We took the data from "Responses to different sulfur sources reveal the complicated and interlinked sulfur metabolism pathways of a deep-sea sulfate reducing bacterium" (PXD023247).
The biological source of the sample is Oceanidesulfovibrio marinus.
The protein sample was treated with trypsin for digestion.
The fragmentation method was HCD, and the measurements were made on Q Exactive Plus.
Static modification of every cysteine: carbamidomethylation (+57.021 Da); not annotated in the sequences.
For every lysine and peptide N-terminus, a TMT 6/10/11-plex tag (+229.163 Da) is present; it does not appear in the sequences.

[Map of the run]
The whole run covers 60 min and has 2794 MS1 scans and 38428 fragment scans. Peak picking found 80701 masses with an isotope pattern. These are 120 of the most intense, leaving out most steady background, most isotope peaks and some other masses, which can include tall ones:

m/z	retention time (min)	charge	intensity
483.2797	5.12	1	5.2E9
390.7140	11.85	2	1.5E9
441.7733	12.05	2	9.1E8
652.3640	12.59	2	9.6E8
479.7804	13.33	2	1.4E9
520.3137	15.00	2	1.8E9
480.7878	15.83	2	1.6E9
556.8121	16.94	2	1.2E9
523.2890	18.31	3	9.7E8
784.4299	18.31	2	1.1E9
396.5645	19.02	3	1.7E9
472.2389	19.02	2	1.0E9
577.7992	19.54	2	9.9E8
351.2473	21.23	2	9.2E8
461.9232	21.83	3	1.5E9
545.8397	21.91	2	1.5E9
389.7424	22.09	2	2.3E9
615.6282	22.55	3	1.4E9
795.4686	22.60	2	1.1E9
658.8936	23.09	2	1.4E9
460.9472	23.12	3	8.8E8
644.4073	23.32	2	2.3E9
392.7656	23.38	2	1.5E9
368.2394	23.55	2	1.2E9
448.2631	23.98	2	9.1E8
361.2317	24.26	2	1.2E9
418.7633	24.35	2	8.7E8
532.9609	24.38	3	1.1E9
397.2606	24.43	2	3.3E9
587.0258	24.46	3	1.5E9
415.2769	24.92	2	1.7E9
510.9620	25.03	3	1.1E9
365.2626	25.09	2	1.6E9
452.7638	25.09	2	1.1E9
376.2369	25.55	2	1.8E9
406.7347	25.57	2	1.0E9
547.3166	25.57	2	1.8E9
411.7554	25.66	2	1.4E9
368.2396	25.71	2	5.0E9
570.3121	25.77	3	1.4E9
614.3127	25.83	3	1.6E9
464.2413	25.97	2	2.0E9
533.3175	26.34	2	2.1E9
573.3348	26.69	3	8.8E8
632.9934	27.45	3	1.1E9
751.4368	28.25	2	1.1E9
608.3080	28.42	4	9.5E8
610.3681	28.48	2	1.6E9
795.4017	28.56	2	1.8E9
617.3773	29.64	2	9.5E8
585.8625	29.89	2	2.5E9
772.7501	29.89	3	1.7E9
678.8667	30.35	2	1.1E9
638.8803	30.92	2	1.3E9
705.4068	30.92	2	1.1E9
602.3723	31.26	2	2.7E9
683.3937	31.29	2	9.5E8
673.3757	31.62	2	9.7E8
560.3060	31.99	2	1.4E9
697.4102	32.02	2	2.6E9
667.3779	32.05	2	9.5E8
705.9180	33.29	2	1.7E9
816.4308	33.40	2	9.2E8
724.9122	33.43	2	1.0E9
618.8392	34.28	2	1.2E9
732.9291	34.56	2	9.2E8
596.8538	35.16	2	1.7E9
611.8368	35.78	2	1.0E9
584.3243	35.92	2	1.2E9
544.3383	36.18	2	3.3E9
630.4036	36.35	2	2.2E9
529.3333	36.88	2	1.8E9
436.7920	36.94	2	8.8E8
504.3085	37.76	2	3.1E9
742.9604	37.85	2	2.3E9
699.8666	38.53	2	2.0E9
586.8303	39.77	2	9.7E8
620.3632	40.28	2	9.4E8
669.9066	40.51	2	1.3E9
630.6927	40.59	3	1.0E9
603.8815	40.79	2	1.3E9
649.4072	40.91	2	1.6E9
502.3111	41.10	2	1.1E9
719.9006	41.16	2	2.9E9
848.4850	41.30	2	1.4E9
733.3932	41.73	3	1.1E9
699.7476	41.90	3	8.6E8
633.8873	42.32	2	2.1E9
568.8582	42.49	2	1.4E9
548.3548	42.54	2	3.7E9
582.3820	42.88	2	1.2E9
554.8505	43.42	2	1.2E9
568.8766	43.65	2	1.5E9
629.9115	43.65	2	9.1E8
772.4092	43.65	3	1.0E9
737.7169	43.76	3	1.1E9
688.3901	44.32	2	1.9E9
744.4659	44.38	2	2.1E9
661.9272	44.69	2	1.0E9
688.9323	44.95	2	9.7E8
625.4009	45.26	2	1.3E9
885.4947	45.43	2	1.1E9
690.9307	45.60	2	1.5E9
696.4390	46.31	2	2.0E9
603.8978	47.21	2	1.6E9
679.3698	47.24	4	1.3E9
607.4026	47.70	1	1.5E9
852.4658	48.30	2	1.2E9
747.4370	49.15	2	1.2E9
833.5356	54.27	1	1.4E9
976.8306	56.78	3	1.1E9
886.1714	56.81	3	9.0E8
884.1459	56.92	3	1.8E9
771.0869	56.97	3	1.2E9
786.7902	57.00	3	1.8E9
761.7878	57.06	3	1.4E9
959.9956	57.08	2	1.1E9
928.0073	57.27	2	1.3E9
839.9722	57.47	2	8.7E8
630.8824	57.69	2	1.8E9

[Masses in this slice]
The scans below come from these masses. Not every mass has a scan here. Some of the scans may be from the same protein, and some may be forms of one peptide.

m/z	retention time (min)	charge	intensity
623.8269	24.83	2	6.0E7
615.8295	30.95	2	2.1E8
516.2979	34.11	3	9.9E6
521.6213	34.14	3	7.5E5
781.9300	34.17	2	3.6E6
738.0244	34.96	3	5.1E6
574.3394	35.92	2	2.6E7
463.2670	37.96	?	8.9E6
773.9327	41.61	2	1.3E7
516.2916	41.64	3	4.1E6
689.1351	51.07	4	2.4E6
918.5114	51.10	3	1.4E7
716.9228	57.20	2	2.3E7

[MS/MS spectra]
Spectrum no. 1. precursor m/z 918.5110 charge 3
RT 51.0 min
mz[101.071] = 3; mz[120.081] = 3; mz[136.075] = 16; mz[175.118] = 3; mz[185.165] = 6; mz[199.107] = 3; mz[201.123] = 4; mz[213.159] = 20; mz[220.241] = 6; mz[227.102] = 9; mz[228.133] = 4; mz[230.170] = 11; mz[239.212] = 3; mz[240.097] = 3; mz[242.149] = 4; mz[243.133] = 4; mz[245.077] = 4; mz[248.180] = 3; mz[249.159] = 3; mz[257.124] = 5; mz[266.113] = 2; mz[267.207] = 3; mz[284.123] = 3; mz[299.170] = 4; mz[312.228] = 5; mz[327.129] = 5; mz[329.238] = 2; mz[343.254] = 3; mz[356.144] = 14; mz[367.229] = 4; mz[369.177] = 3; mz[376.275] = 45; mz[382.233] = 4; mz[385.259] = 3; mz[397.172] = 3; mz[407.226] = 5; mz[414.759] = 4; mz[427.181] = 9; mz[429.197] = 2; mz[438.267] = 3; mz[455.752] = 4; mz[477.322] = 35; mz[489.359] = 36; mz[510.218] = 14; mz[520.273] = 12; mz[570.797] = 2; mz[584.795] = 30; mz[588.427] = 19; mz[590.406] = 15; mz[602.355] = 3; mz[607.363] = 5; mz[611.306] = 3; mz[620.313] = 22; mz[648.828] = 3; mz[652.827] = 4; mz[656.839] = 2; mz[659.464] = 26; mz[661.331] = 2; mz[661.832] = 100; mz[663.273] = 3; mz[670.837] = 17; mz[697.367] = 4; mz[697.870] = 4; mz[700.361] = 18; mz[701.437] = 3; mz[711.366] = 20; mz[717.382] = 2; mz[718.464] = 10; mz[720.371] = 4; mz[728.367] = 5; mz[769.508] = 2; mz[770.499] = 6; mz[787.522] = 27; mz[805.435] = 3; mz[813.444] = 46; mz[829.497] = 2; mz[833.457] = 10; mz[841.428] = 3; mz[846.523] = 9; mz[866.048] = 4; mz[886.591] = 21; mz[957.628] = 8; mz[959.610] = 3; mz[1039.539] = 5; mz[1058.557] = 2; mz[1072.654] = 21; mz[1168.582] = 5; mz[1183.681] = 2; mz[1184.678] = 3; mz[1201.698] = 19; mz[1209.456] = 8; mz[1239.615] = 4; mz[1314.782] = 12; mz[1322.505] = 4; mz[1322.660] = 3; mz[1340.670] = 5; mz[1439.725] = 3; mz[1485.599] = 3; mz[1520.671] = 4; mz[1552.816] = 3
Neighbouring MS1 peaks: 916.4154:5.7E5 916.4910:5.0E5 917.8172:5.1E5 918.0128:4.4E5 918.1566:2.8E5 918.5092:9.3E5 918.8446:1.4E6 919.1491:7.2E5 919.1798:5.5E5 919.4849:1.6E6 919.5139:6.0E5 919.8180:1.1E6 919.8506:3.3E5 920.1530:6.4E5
Fragment annotation: 661.832 b10-H2O++, 813.444 b5, 376.275 y1, 489.359 y2, 584.795 b8++, 787.522 y5, 659.464 y4, 620.313 b9++, 886.591 y6, 1072.654 y8, 711.366 b11-H2O++, 213.159 int. VI, 1201.698 y9, 588.427 y3, 700.361 b4, 670.837 b10++, 356.144 int. PEE, 520.273 b7++, 1314.782 y10, 230.170 tag ion, 227.102 int. PE, 427.181 int. PEEA, 957.628 y7, 185.165 int. VI-CO, 770.499 y5-NH3, 1039.539 b7, 407.226 b5++, 1340.670 b10, 1168.582 b8, 299.170 int. AVQ, 228.133 int. VQ, 201.123 int. TV, 367.229 b1, 1239.615 b9, 243.133 int. IE, 720.371 b11++, 245.077 int. EN(deam), 455.752 b6++, 1439.725 b11, 841.428 b13++, 438.267 b2, 101.071 Q immonium, 120.081 F immonium, 1552.816 b12, 199.107 int. PE-CO, 1322.660 b10-H2O, 1184.678 y9-NH3, 611.306 b9-H2O++, 1183.681 y9-H2O, 429.197 int. IEN(deam)A
What it could be:
* HAFDLPEEATVIEN(deam)AVQAVLK (99%)
Protein: 3-isopropylmalate dehydrogenase (leuB, A0A6P1ZGP7)

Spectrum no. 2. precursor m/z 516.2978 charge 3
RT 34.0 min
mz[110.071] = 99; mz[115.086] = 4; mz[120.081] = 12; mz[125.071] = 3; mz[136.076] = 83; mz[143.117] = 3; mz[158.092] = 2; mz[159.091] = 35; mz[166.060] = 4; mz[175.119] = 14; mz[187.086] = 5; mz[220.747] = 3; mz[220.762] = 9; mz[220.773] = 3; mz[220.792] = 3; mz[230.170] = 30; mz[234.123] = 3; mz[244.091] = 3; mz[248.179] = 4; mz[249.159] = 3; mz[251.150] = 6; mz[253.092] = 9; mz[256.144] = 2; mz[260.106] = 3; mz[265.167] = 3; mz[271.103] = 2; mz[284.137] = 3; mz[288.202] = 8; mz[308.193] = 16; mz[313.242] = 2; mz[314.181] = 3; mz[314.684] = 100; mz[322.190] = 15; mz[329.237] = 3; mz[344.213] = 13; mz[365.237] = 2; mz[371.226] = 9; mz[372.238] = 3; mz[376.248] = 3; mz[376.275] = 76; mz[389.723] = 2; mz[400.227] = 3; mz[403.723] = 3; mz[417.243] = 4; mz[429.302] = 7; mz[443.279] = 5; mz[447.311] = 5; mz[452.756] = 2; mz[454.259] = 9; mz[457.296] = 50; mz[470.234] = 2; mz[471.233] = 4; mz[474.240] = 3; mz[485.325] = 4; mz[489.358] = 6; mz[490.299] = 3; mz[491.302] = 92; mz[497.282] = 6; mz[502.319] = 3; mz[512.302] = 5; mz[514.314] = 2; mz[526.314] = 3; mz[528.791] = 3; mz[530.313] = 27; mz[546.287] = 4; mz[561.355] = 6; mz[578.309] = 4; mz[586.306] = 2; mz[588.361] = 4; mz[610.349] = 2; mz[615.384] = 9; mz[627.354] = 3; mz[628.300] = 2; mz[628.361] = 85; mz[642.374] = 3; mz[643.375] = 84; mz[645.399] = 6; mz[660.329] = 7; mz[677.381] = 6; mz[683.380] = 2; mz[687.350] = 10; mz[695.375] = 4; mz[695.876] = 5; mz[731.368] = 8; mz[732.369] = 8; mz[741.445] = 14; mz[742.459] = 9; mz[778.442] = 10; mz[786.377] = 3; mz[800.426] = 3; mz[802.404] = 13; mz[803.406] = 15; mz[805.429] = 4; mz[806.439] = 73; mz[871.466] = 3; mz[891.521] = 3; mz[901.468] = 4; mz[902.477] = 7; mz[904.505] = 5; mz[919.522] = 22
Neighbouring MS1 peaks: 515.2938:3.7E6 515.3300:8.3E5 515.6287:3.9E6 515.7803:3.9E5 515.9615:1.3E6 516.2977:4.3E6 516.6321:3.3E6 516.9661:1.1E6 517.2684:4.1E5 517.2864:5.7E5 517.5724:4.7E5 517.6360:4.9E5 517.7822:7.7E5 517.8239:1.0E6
Fragment annotation: 314.684 y3++, 110.071 H immonium, 491.302 y2, 628.361 y3, 643.375 b3, 136.076 Y immonium, 376.275 y1, 806.439 b4, 457.296 b2, 159.091 W immonium, 230.170 tag ion, 919.522 b5, 741.445 y4, 344.213 b1, 778.442 a4, 253.092 int. HD, 615.384 a3, 371.226 y4++, 429.302 a2, 251.150 int. IH, 904.505 y5, 528.791 b6++, 891.521 a5, 586.306 b7++, 610.349 y3-H2O, 452.756 y5++
What it could be:
* NLWYIHDK (99%)
Protein: NAD(P)/FAD-dependent oxidoreductase (E8L03_11200, A0ABX6NGR4)
Likely co-fragmented peptide: VNSLVAANEELR, charge 3, m/z 515.29; its peaks: 175.119 y1, 288.202 y2, 417.243 y3, 443.279 b2, 530.313 b3, 546.287 y4, 660.329 y5, 731.368 y6, 802.404 y7, 901.468 y8

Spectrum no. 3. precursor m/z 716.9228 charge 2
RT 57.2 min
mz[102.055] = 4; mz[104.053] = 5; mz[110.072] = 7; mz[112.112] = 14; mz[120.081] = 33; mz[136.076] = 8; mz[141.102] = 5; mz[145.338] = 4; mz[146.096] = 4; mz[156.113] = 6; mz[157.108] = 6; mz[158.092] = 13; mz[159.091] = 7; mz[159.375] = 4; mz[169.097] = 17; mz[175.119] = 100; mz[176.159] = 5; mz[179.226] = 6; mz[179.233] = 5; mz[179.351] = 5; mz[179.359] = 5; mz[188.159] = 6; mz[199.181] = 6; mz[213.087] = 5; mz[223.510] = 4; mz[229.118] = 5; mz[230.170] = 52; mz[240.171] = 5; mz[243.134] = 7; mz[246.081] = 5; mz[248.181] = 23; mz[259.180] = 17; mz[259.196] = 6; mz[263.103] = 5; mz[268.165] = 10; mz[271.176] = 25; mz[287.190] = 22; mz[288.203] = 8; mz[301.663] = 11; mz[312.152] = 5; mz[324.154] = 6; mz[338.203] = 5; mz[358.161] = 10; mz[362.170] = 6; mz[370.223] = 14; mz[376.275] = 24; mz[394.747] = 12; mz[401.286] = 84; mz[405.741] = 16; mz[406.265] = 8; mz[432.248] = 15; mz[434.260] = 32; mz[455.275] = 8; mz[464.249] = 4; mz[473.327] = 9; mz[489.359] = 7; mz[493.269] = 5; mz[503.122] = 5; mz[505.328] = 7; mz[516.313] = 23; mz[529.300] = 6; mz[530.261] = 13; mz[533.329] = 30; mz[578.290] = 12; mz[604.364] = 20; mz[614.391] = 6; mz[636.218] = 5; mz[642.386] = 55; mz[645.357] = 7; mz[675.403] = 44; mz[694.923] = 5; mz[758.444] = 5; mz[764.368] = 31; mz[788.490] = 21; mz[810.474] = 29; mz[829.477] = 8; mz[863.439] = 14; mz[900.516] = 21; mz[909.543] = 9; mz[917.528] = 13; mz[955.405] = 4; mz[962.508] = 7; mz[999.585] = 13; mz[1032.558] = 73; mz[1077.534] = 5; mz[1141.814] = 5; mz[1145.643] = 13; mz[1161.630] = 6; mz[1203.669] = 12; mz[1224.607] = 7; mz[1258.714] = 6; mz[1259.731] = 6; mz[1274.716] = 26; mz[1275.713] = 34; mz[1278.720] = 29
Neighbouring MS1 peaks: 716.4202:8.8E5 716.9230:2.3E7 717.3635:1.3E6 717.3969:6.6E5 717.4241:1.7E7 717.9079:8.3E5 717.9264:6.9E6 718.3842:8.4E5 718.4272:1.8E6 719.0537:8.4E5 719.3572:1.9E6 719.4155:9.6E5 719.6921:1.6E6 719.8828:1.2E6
Fragment annotation: 175.119 y1, 401.286 y3, 1032.558 b8, 230.170 tag ion, 675.403 b5, 120.081 F immonium, 434.260 b2, 533.329 b3, 271.176 y2-NH3, 516.313 y4, 287.190 b1, 788.490 b6, 900.516 y8, 604.364 b4, 999.585 y9, 917.528 b7, 1145.643 b9, 158.092 y1-NH3, 358.161 int. IED, 829.477 y7, 288.203 y2, 406.265 a2, 243.134 int. IE, 645.357 y5, 1258.714 b10, 259.196 a1, 157.108 y1-H2O, 758.444 y6, 229.118 int. DI, 102.055 E immonium
What it could be:
* GFVAAIEDILR (99%)
Protein: Glycosyltransferase family 1 protein (E8L03_13040, A0ABX6NJI3)

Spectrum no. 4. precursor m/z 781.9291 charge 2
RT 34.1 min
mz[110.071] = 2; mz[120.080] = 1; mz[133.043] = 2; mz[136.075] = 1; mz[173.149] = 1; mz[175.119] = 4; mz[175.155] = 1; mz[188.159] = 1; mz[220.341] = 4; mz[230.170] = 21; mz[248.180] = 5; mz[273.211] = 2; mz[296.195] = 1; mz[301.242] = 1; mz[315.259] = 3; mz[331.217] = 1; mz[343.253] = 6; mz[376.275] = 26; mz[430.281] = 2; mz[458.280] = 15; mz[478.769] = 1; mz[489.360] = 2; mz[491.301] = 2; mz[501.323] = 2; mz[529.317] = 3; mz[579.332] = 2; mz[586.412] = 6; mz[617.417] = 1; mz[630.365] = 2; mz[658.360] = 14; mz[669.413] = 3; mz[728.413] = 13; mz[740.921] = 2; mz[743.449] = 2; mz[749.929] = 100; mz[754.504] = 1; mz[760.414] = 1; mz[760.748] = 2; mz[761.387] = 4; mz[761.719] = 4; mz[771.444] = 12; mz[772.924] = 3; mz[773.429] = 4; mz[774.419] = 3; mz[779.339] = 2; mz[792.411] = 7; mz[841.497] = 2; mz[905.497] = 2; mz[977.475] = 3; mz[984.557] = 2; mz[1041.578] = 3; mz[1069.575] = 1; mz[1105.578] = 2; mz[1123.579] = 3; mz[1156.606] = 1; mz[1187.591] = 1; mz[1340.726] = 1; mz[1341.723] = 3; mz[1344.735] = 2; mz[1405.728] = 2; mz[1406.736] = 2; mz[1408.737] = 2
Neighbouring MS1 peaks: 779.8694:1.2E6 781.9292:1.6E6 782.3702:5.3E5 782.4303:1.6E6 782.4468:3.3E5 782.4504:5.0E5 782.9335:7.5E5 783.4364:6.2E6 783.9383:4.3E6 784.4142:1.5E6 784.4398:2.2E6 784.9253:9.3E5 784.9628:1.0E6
Fragment annotation: 749.929 prec-CH4SO++, 376.275 y1, 230.170 tag ion, 458.280 b2, 658.360 b4, 728.413 y5-CH4SO, 771.444 b5, 792.411 y5, 343.253 b1, 773.429 prec-H2O++ isotope, 315.259 a1, 772.924 prec-H2O++, 1041.578 y8-CH4SO, 1123.579 b9-CH4SO, 529.317 b3, 841.497 y6-CH4SO, 1105.578 y8, 491.301 y2, 905.497 y6, 743.449 a5, 501.323 a3, 630.365 a4, 430.281 a2, 1156.606 y9-CH4SO
What it could be:
* LDAELPGM(ox)DK (99%)
Protein: NAD(P)/FAD-dependent oxidoreductase (E8L03_11200, A0ABX6NGR4)

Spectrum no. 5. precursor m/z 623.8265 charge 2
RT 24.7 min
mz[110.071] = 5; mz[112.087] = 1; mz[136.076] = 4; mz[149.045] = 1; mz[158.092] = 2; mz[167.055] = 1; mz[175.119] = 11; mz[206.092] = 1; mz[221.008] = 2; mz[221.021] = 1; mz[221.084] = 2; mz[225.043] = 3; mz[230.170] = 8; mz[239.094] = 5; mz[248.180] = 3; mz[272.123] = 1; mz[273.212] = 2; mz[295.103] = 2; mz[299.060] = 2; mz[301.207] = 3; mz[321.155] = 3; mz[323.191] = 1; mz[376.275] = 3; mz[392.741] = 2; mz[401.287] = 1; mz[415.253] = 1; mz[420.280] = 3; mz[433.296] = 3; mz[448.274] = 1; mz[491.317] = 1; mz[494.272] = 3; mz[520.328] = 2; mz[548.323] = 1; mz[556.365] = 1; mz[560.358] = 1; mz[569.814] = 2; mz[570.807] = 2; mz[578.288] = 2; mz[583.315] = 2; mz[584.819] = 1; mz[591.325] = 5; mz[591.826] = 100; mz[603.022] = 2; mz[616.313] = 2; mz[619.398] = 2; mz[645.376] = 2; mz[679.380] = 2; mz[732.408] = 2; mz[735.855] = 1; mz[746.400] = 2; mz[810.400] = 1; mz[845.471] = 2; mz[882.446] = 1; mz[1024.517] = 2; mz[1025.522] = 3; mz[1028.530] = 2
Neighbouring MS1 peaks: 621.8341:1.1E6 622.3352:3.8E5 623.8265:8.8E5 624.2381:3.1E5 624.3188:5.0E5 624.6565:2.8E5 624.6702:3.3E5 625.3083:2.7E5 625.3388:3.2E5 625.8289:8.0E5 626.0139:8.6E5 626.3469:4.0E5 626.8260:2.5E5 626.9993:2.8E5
Fragment annotation: 591.826 prec-CH4SO++, 175.119 y1, 230.170 tag ion, 136.076 Y immonium, 321.155 y2-NH3, 420.280 a2, 301.207 b1, 845.471 b6-CH4SO, 158.092 y1-NH3, 746.400 b5-CH4SO, 273.212 a1, 882.446 y7-CH4SO, 810.400 b5, 112.087 R-NH3 immonium, 448.274 b2
What it could be:
* AFNTM(ox)VYR (90%)
Protein: 3-isopropylmalate dehydrogenase (leuB, A0A6P1ZGP7)

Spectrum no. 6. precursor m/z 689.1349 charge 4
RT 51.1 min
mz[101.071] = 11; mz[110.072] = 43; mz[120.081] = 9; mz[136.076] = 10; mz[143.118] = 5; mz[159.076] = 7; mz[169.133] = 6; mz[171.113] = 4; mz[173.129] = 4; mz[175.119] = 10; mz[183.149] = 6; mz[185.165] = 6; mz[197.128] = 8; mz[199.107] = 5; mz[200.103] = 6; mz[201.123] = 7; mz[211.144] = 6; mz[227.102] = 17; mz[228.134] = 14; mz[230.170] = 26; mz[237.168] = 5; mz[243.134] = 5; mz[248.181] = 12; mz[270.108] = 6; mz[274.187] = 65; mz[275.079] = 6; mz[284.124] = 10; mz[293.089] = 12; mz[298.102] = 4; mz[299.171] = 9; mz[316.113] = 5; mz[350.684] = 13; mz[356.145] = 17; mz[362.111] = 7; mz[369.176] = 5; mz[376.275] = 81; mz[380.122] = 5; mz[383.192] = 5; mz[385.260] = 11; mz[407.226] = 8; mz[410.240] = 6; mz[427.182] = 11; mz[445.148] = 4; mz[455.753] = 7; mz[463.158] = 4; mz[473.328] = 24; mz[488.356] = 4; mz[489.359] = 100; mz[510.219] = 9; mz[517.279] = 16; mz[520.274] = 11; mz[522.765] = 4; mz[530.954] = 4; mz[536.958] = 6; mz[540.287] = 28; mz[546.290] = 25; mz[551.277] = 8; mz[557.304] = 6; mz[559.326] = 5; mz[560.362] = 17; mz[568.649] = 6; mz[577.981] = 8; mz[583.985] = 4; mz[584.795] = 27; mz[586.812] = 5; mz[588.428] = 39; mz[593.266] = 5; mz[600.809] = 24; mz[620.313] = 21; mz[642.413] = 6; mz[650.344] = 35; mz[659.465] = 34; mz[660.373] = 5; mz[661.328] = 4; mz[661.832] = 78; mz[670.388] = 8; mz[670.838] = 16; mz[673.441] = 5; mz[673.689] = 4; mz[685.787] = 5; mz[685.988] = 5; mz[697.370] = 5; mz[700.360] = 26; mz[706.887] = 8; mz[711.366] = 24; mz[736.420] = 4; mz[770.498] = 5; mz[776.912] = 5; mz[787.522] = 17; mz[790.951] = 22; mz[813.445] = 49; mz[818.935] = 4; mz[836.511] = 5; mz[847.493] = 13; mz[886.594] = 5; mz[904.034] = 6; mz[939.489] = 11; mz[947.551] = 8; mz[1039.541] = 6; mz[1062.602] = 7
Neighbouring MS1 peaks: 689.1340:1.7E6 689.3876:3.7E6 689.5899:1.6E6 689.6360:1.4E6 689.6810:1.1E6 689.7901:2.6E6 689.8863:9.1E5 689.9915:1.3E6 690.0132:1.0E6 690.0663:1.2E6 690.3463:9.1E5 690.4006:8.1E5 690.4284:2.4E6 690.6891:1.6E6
Same neutral mass as scan 1, in a different charge state and at about the same time. Recurring here: scan 1's b9++, b10++, y1, y2, y3, y4, y5 and y6.
Fragment annotation: 489.359 y2, 376.275 y1, 661.832 b10-H2O++, 813.445 b5, 110.072 H immonium, 588.428 y3, 659.465 y4, 584.795 b8++, 230.170 tag ion, 700.360 b4, 711.366 b11-H2O++, 620.313 b9++, 787.522 y5, 227.102 int. PE, 356.145 int. PEE, 670.838 b10++, 228.134 int. VQ, 350.684 b4++, 101.071 Q immonium, 520.274 b7++, 427.182 int. PEEA, 120.081 F immonium, 299.171 int. AVQ, 407.226 b5++, 201.123 int. TV, 455.753 b6++, 200.103 int. QA, 211.144 int. LP, 1039.541 b7, 183.149 int. LP-CO, 243.134 int. IE, 143.118 int. AV-CO, 886.594 y6, 776.912 b12++, 199.107 int. PE-CO, 770.498 y5-NH3, 316.113 int. EN(deam)A, 298.102 int. EN(deam)A-H2O, 171.113 int. AV, 173.129 int. TV-CO
What it could be:
* HAFDLPEEATVIEN(deam)AVQAVLK (85%)
Protein: 3-isopropylmalate dehydrogenase (leuB, A0A6P1ZGP7)

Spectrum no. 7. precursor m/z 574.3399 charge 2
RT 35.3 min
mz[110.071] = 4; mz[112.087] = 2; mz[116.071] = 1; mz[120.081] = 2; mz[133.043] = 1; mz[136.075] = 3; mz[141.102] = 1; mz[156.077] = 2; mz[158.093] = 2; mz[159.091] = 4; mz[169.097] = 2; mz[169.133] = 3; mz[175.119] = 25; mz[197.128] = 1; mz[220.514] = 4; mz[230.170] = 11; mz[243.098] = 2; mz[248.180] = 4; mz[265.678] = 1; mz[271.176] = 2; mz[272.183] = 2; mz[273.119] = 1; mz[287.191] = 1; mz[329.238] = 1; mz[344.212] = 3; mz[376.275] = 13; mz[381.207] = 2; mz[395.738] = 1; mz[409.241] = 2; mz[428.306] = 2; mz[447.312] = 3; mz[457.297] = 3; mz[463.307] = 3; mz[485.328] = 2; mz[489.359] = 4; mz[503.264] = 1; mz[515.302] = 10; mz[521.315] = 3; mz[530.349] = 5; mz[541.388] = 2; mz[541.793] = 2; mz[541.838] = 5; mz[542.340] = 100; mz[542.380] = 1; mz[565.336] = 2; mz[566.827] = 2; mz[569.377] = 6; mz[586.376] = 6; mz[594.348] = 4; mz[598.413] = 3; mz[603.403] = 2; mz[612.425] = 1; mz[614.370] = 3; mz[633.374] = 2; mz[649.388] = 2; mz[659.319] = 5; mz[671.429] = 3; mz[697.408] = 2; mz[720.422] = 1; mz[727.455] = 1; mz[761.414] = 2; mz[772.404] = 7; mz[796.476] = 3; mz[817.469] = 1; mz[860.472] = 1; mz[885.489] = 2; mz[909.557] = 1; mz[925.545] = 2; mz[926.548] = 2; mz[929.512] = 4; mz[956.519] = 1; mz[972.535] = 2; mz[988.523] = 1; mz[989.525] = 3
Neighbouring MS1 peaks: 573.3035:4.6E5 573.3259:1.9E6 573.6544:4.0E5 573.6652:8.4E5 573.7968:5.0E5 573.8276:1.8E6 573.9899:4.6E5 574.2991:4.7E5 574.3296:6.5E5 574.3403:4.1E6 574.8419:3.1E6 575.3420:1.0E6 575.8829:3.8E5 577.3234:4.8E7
Fragment annotation: 542.340 prec-CH4SO++, 175.119 y1, 230.170 tag ion, 515.302 b3, 569.377 y5-CH4SO, 586.376 a4, 796.476 b6-CH4SO, 614.370 b4, 271.176 y2-NH3, 158.093 y1-NH3, 565.336 prec-H2O++, 697.408 b5-CH4SO, 633.374 y5, 112.087 R-NH3 immonium, 860.472 b6, 287.191 b1, 909.557 b7-CH4SO
What it could be:
* GLDVM(ox)VIR (99%)
Protein: 3-isopropylmalate dehydrogenase (leuB, A0A6P1ZGP7)

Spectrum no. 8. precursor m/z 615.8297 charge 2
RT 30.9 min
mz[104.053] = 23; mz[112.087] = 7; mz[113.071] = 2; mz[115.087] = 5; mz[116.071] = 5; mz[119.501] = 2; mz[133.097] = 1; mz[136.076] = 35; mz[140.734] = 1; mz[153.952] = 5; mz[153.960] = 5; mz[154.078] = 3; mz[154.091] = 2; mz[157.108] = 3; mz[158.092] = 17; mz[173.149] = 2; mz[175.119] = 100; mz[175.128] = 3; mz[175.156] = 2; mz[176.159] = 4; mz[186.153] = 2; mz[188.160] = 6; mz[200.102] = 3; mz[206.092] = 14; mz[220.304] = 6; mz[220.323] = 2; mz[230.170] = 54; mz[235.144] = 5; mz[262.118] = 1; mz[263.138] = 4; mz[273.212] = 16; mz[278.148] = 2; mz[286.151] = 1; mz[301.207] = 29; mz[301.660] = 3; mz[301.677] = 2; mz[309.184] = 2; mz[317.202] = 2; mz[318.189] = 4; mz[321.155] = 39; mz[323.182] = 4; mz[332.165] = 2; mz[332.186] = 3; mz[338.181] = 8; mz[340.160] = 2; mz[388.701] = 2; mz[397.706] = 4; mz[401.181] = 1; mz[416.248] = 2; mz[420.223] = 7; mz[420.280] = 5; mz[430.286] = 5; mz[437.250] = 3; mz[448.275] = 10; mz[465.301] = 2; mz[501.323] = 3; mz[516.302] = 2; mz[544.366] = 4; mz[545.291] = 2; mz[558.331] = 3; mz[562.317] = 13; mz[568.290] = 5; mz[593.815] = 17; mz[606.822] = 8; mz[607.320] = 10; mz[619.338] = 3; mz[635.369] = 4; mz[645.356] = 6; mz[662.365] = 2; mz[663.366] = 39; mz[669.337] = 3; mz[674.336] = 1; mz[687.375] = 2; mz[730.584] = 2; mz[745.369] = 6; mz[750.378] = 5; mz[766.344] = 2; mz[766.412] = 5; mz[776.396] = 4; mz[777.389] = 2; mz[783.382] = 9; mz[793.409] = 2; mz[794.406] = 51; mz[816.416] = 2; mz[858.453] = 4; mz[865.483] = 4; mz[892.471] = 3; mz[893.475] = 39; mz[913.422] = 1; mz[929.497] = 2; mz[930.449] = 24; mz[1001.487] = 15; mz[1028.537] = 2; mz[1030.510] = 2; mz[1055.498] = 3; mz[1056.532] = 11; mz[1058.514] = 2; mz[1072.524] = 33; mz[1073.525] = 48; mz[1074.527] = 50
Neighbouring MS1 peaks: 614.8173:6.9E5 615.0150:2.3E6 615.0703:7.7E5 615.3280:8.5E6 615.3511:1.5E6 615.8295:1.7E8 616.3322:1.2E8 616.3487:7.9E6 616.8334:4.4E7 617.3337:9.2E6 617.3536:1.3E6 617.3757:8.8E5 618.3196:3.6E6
Relative to scan 5, the neutral mass is about 15.99 Da lighter. Shared peaks include that scan's b1, b2 and y1. Moved by the same mass: that scan's b5 to 794.406.
Fragment annotation: 175.119 y1, 230.170 tag ion, 794.406 b5, 321.155 y2-NH3, 893.475 b6, 663.366 b4, 136.076 Y immonium, 301.207 b1, 930.449 y7, 104.053 M immonium, 158.092 y1-NH3, 273.212 a1, 562.317 b3, 1056.532 b7, 448.275 b2, 607.320 prec-NH3++, 783.382 y6, 338.181 y2, 606.822 prec-H2O++, 420.223 y3-NH3, 112.087 R-NH3 immonium, 645.356 b4-H2O, 568.290 y4, 766.412 a5, 235.144 int. VY-CO, 420.280 a2, 263.138 int. VY, 635.369 a4, 776.396 b5-H2O, 865.483 a6, 437.250 y3, 157.108 y1-H2O, 669.337 y5, 545.291 b3-NH3, 332.165 int. TMV, 1028.537 a7, 262.118 int. FN, 913.422 y7-NH3
What it could be:
* AFNTMVYR (99%)
Protein: 3-isopropylmalate dehydrogenase (leuB, A0A6P1ZGP7)

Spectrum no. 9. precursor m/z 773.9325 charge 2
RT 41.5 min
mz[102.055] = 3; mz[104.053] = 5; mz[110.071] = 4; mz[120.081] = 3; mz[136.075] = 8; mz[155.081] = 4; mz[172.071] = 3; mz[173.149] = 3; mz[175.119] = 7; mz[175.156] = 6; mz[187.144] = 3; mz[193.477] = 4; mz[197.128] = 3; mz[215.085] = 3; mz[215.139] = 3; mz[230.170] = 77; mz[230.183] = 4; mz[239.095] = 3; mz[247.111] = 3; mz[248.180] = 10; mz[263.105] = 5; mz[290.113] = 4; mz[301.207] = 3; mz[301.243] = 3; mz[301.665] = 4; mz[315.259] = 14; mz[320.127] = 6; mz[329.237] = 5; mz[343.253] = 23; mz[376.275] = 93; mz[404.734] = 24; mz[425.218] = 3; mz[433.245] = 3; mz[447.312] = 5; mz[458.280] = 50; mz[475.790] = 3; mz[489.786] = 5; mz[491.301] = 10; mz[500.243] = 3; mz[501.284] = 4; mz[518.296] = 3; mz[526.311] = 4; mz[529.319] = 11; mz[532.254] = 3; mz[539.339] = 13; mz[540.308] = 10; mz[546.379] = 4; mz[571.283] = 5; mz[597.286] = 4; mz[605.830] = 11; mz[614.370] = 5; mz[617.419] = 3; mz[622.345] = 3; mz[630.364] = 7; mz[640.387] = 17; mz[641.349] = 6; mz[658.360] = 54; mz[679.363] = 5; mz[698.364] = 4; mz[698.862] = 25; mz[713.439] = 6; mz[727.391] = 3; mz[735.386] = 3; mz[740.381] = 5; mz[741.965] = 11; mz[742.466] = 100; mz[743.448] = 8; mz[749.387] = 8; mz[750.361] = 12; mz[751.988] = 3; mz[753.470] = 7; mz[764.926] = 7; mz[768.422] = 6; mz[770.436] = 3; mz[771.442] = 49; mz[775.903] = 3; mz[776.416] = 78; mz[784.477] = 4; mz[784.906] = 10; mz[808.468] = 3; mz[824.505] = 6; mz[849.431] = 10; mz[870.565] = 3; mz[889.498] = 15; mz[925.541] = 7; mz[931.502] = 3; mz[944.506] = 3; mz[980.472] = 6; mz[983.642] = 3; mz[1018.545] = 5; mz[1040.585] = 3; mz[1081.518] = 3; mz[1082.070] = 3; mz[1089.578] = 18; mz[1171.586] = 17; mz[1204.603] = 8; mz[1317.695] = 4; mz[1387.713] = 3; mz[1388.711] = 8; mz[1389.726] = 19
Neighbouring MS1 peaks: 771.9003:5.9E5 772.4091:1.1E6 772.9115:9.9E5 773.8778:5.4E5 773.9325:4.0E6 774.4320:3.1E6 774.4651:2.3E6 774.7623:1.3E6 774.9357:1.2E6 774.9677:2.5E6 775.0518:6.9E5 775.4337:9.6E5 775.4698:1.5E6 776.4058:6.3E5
Relative to scan 4, this peptide measures about 15.99 Da lighter. Recurring here: that scan's b1, b2, b3, b4, b5, y1 and y2. Moved by the same mass: scan 4's y5 to 776.416, y6 to 889.498, y8 to 1089.578.
Fragment annotation: 376.275 y1, 776.416 y5, 230.170 tag ion, 658.360 b4, 458.280 b2, 771.442 b5, 343.253 b1, 1089.578 y8, 1171.586 b9, 889.498 y6, 315.259 a1, 529.319 b3, 491.301 y2, 743.448 a5, 1204.603 y9, 764.926 prec-H2O++, 630.364 a4, 679.363 y4, 104.053 M immonium, 1018.545 y7, 155.081 int. PG, 622.345 y3, 102.055 E immonium
What it could be:
* LDAELPGMDK (99%)
Protein: NAD(P)/FAD-dependent oxidoreductase (E8L03_11200, A0ABX6NGR4)
Likely co-fragmented peptide: AAELVAM(ox)AVAK, charge 2, m/z 774.47; its peaks: 447.312 y2, 501.284 b3, 546.379 y3, 614.370 b4, 617.419 y4, 713.439 b5, 784.477 b6

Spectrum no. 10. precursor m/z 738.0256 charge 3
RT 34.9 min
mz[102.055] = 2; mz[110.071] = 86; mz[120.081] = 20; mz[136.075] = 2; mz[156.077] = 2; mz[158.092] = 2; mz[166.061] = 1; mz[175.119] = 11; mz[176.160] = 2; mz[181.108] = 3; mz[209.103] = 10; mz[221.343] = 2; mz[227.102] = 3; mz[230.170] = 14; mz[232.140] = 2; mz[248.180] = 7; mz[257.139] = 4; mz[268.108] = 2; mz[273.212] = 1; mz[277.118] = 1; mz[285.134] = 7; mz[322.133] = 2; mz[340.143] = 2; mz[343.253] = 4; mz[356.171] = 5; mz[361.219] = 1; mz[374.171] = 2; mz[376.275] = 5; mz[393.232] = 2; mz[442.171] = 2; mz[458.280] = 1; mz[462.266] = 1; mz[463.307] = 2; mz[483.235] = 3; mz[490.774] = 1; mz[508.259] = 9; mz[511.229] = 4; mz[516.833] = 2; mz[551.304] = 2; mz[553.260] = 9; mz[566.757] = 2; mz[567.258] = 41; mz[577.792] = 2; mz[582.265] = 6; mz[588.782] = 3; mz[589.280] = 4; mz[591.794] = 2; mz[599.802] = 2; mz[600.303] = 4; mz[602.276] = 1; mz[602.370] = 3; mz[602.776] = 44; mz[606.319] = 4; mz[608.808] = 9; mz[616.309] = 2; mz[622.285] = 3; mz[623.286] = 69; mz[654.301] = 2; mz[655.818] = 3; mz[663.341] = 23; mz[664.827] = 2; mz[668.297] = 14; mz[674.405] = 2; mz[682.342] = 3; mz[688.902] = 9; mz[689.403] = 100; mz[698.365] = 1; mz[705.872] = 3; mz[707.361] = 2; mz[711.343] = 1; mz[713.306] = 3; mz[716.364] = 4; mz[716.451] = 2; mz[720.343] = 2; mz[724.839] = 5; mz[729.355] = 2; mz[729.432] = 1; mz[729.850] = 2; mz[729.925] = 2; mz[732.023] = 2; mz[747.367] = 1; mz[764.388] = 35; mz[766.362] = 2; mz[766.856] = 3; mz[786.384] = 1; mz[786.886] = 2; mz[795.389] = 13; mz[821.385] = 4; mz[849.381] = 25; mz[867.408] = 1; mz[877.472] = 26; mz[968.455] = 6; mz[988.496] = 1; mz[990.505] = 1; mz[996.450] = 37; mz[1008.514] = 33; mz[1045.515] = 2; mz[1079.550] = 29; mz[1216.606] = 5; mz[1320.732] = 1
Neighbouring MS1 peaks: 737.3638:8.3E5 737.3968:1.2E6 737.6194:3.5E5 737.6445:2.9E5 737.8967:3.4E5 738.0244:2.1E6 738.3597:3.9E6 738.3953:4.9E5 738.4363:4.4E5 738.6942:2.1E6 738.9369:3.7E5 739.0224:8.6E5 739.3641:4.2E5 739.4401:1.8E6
Fragment annotation: 110.071 H immonium, 623.286 b3, 602.776 b8++, 567.258 b7++, 996.450 b6, 764.388 y8, 1008.514 y10, 1079.550 y11, 877.472 y9, 849.381 b5, 663.341 y7, 120.081 F immonium, 668.297 b9++, 230.170 tag ion, 795.389 y15++, 175.119 y1, 209.103 int. HA, 608.808 y12++, 508.259 b2, 285.134 int. FH, 968.455 a6, 582.265 int. PEFHA, 724.839 b10++, 1216.606 y12, 356.171 int. FHA, 257.139 int. FH-CO, 606.319 y6, 511.229 int. PEFH, 821.385 a5, 682.342 y13++, 227.102 int. PE, 181.108 int. HA-CO, 713.306 int. PEFHAM, 599.802 y12-H2O++, 340.143 int. HAM, 720.343 b4, 393.232 b1, 732.023 prec-H2O+++, 158.092 y1-NH3, 766.362 b11-H2O++, 102.055 E immonium, 136.075 Y immonium, 374.171 int. PEF, 786.886 y15-H2O++ isotope, 786.384 y15-H2O++, 361.219 y3, 277.118 int. EF, 747.367 y8-NH3, 990.505 y10-H2O, 462.266 y4
What it could be:
* YDDPEFHAMLTGGSTSVR (99%)
Protein: Xanthine dehydrogenase family protein molybdopterin-binding subunit (E8L03_08220, A0ABX6NE80)

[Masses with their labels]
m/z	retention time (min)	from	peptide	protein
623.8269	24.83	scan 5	AFNTM(ox)VYR	leuB
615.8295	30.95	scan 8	AFNTMVYR	leuB
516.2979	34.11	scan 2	NLWYIHDK	NAD(P)/FAD-dependent oxidoreductase (A0ABX6NGR4)
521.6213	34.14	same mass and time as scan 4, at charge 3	LDAELPGM(ox)DK	NAD(P)/FAD-dependent oxidoreductase (A0ABX6NGR4)
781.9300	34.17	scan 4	LDAELPGM(ox)DK	NAD(P)/FAD-dependent oxidoreductase (A0ABX6NGR4)
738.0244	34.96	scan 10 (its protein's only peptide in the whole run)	YDDPEFHAMLTGGSTSVR	Xanthine dehydrogenase family protein molybdopterin-binding subunit (A0ABX6NE80) (rests on one peptide)
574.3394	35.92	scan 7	GLDVM(ox)VIR	leuB
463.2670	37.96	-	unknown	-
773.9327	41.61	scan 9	LDAELPGMDK	NAD(P)/FAD-dependent oxidoreductase (A0ABX6NGR4)
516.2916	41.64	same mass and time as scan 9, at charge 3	LDAELPGMDK	NAD(P)/FAD-dependent oxidoreductase (A0ABX6NGR4)
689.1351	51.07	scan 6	HAFDLPEEATVIEN(deam)AVQAVLK	leuB
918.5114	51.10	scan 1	HAFDLPEEATVIEN(deam)AVQAVLK	leuB
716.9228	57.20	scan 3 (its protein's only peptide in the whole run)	GFVAAIEDILR	Glycosyltransferase family 1 protein (A0ABX6NJI3) (rests on one peptide)

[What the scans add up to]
- Scans 1, 5, 6, 7 and 8: 3 peptides of 3-isopropylmalate dehydrogenase (leuB, A0A6P1ZGP7). These scans cover residues 128-135, 158-165 and 308-328 of its 358 residues.
- Scans 2, 4 and 9: 2 peptides of NAD(P)/FAD-dependent oxidoreductase (E8L03_11200, A0ABX6NGR4). These scans cover residues 196-205 and 214-221 of its 563 residues.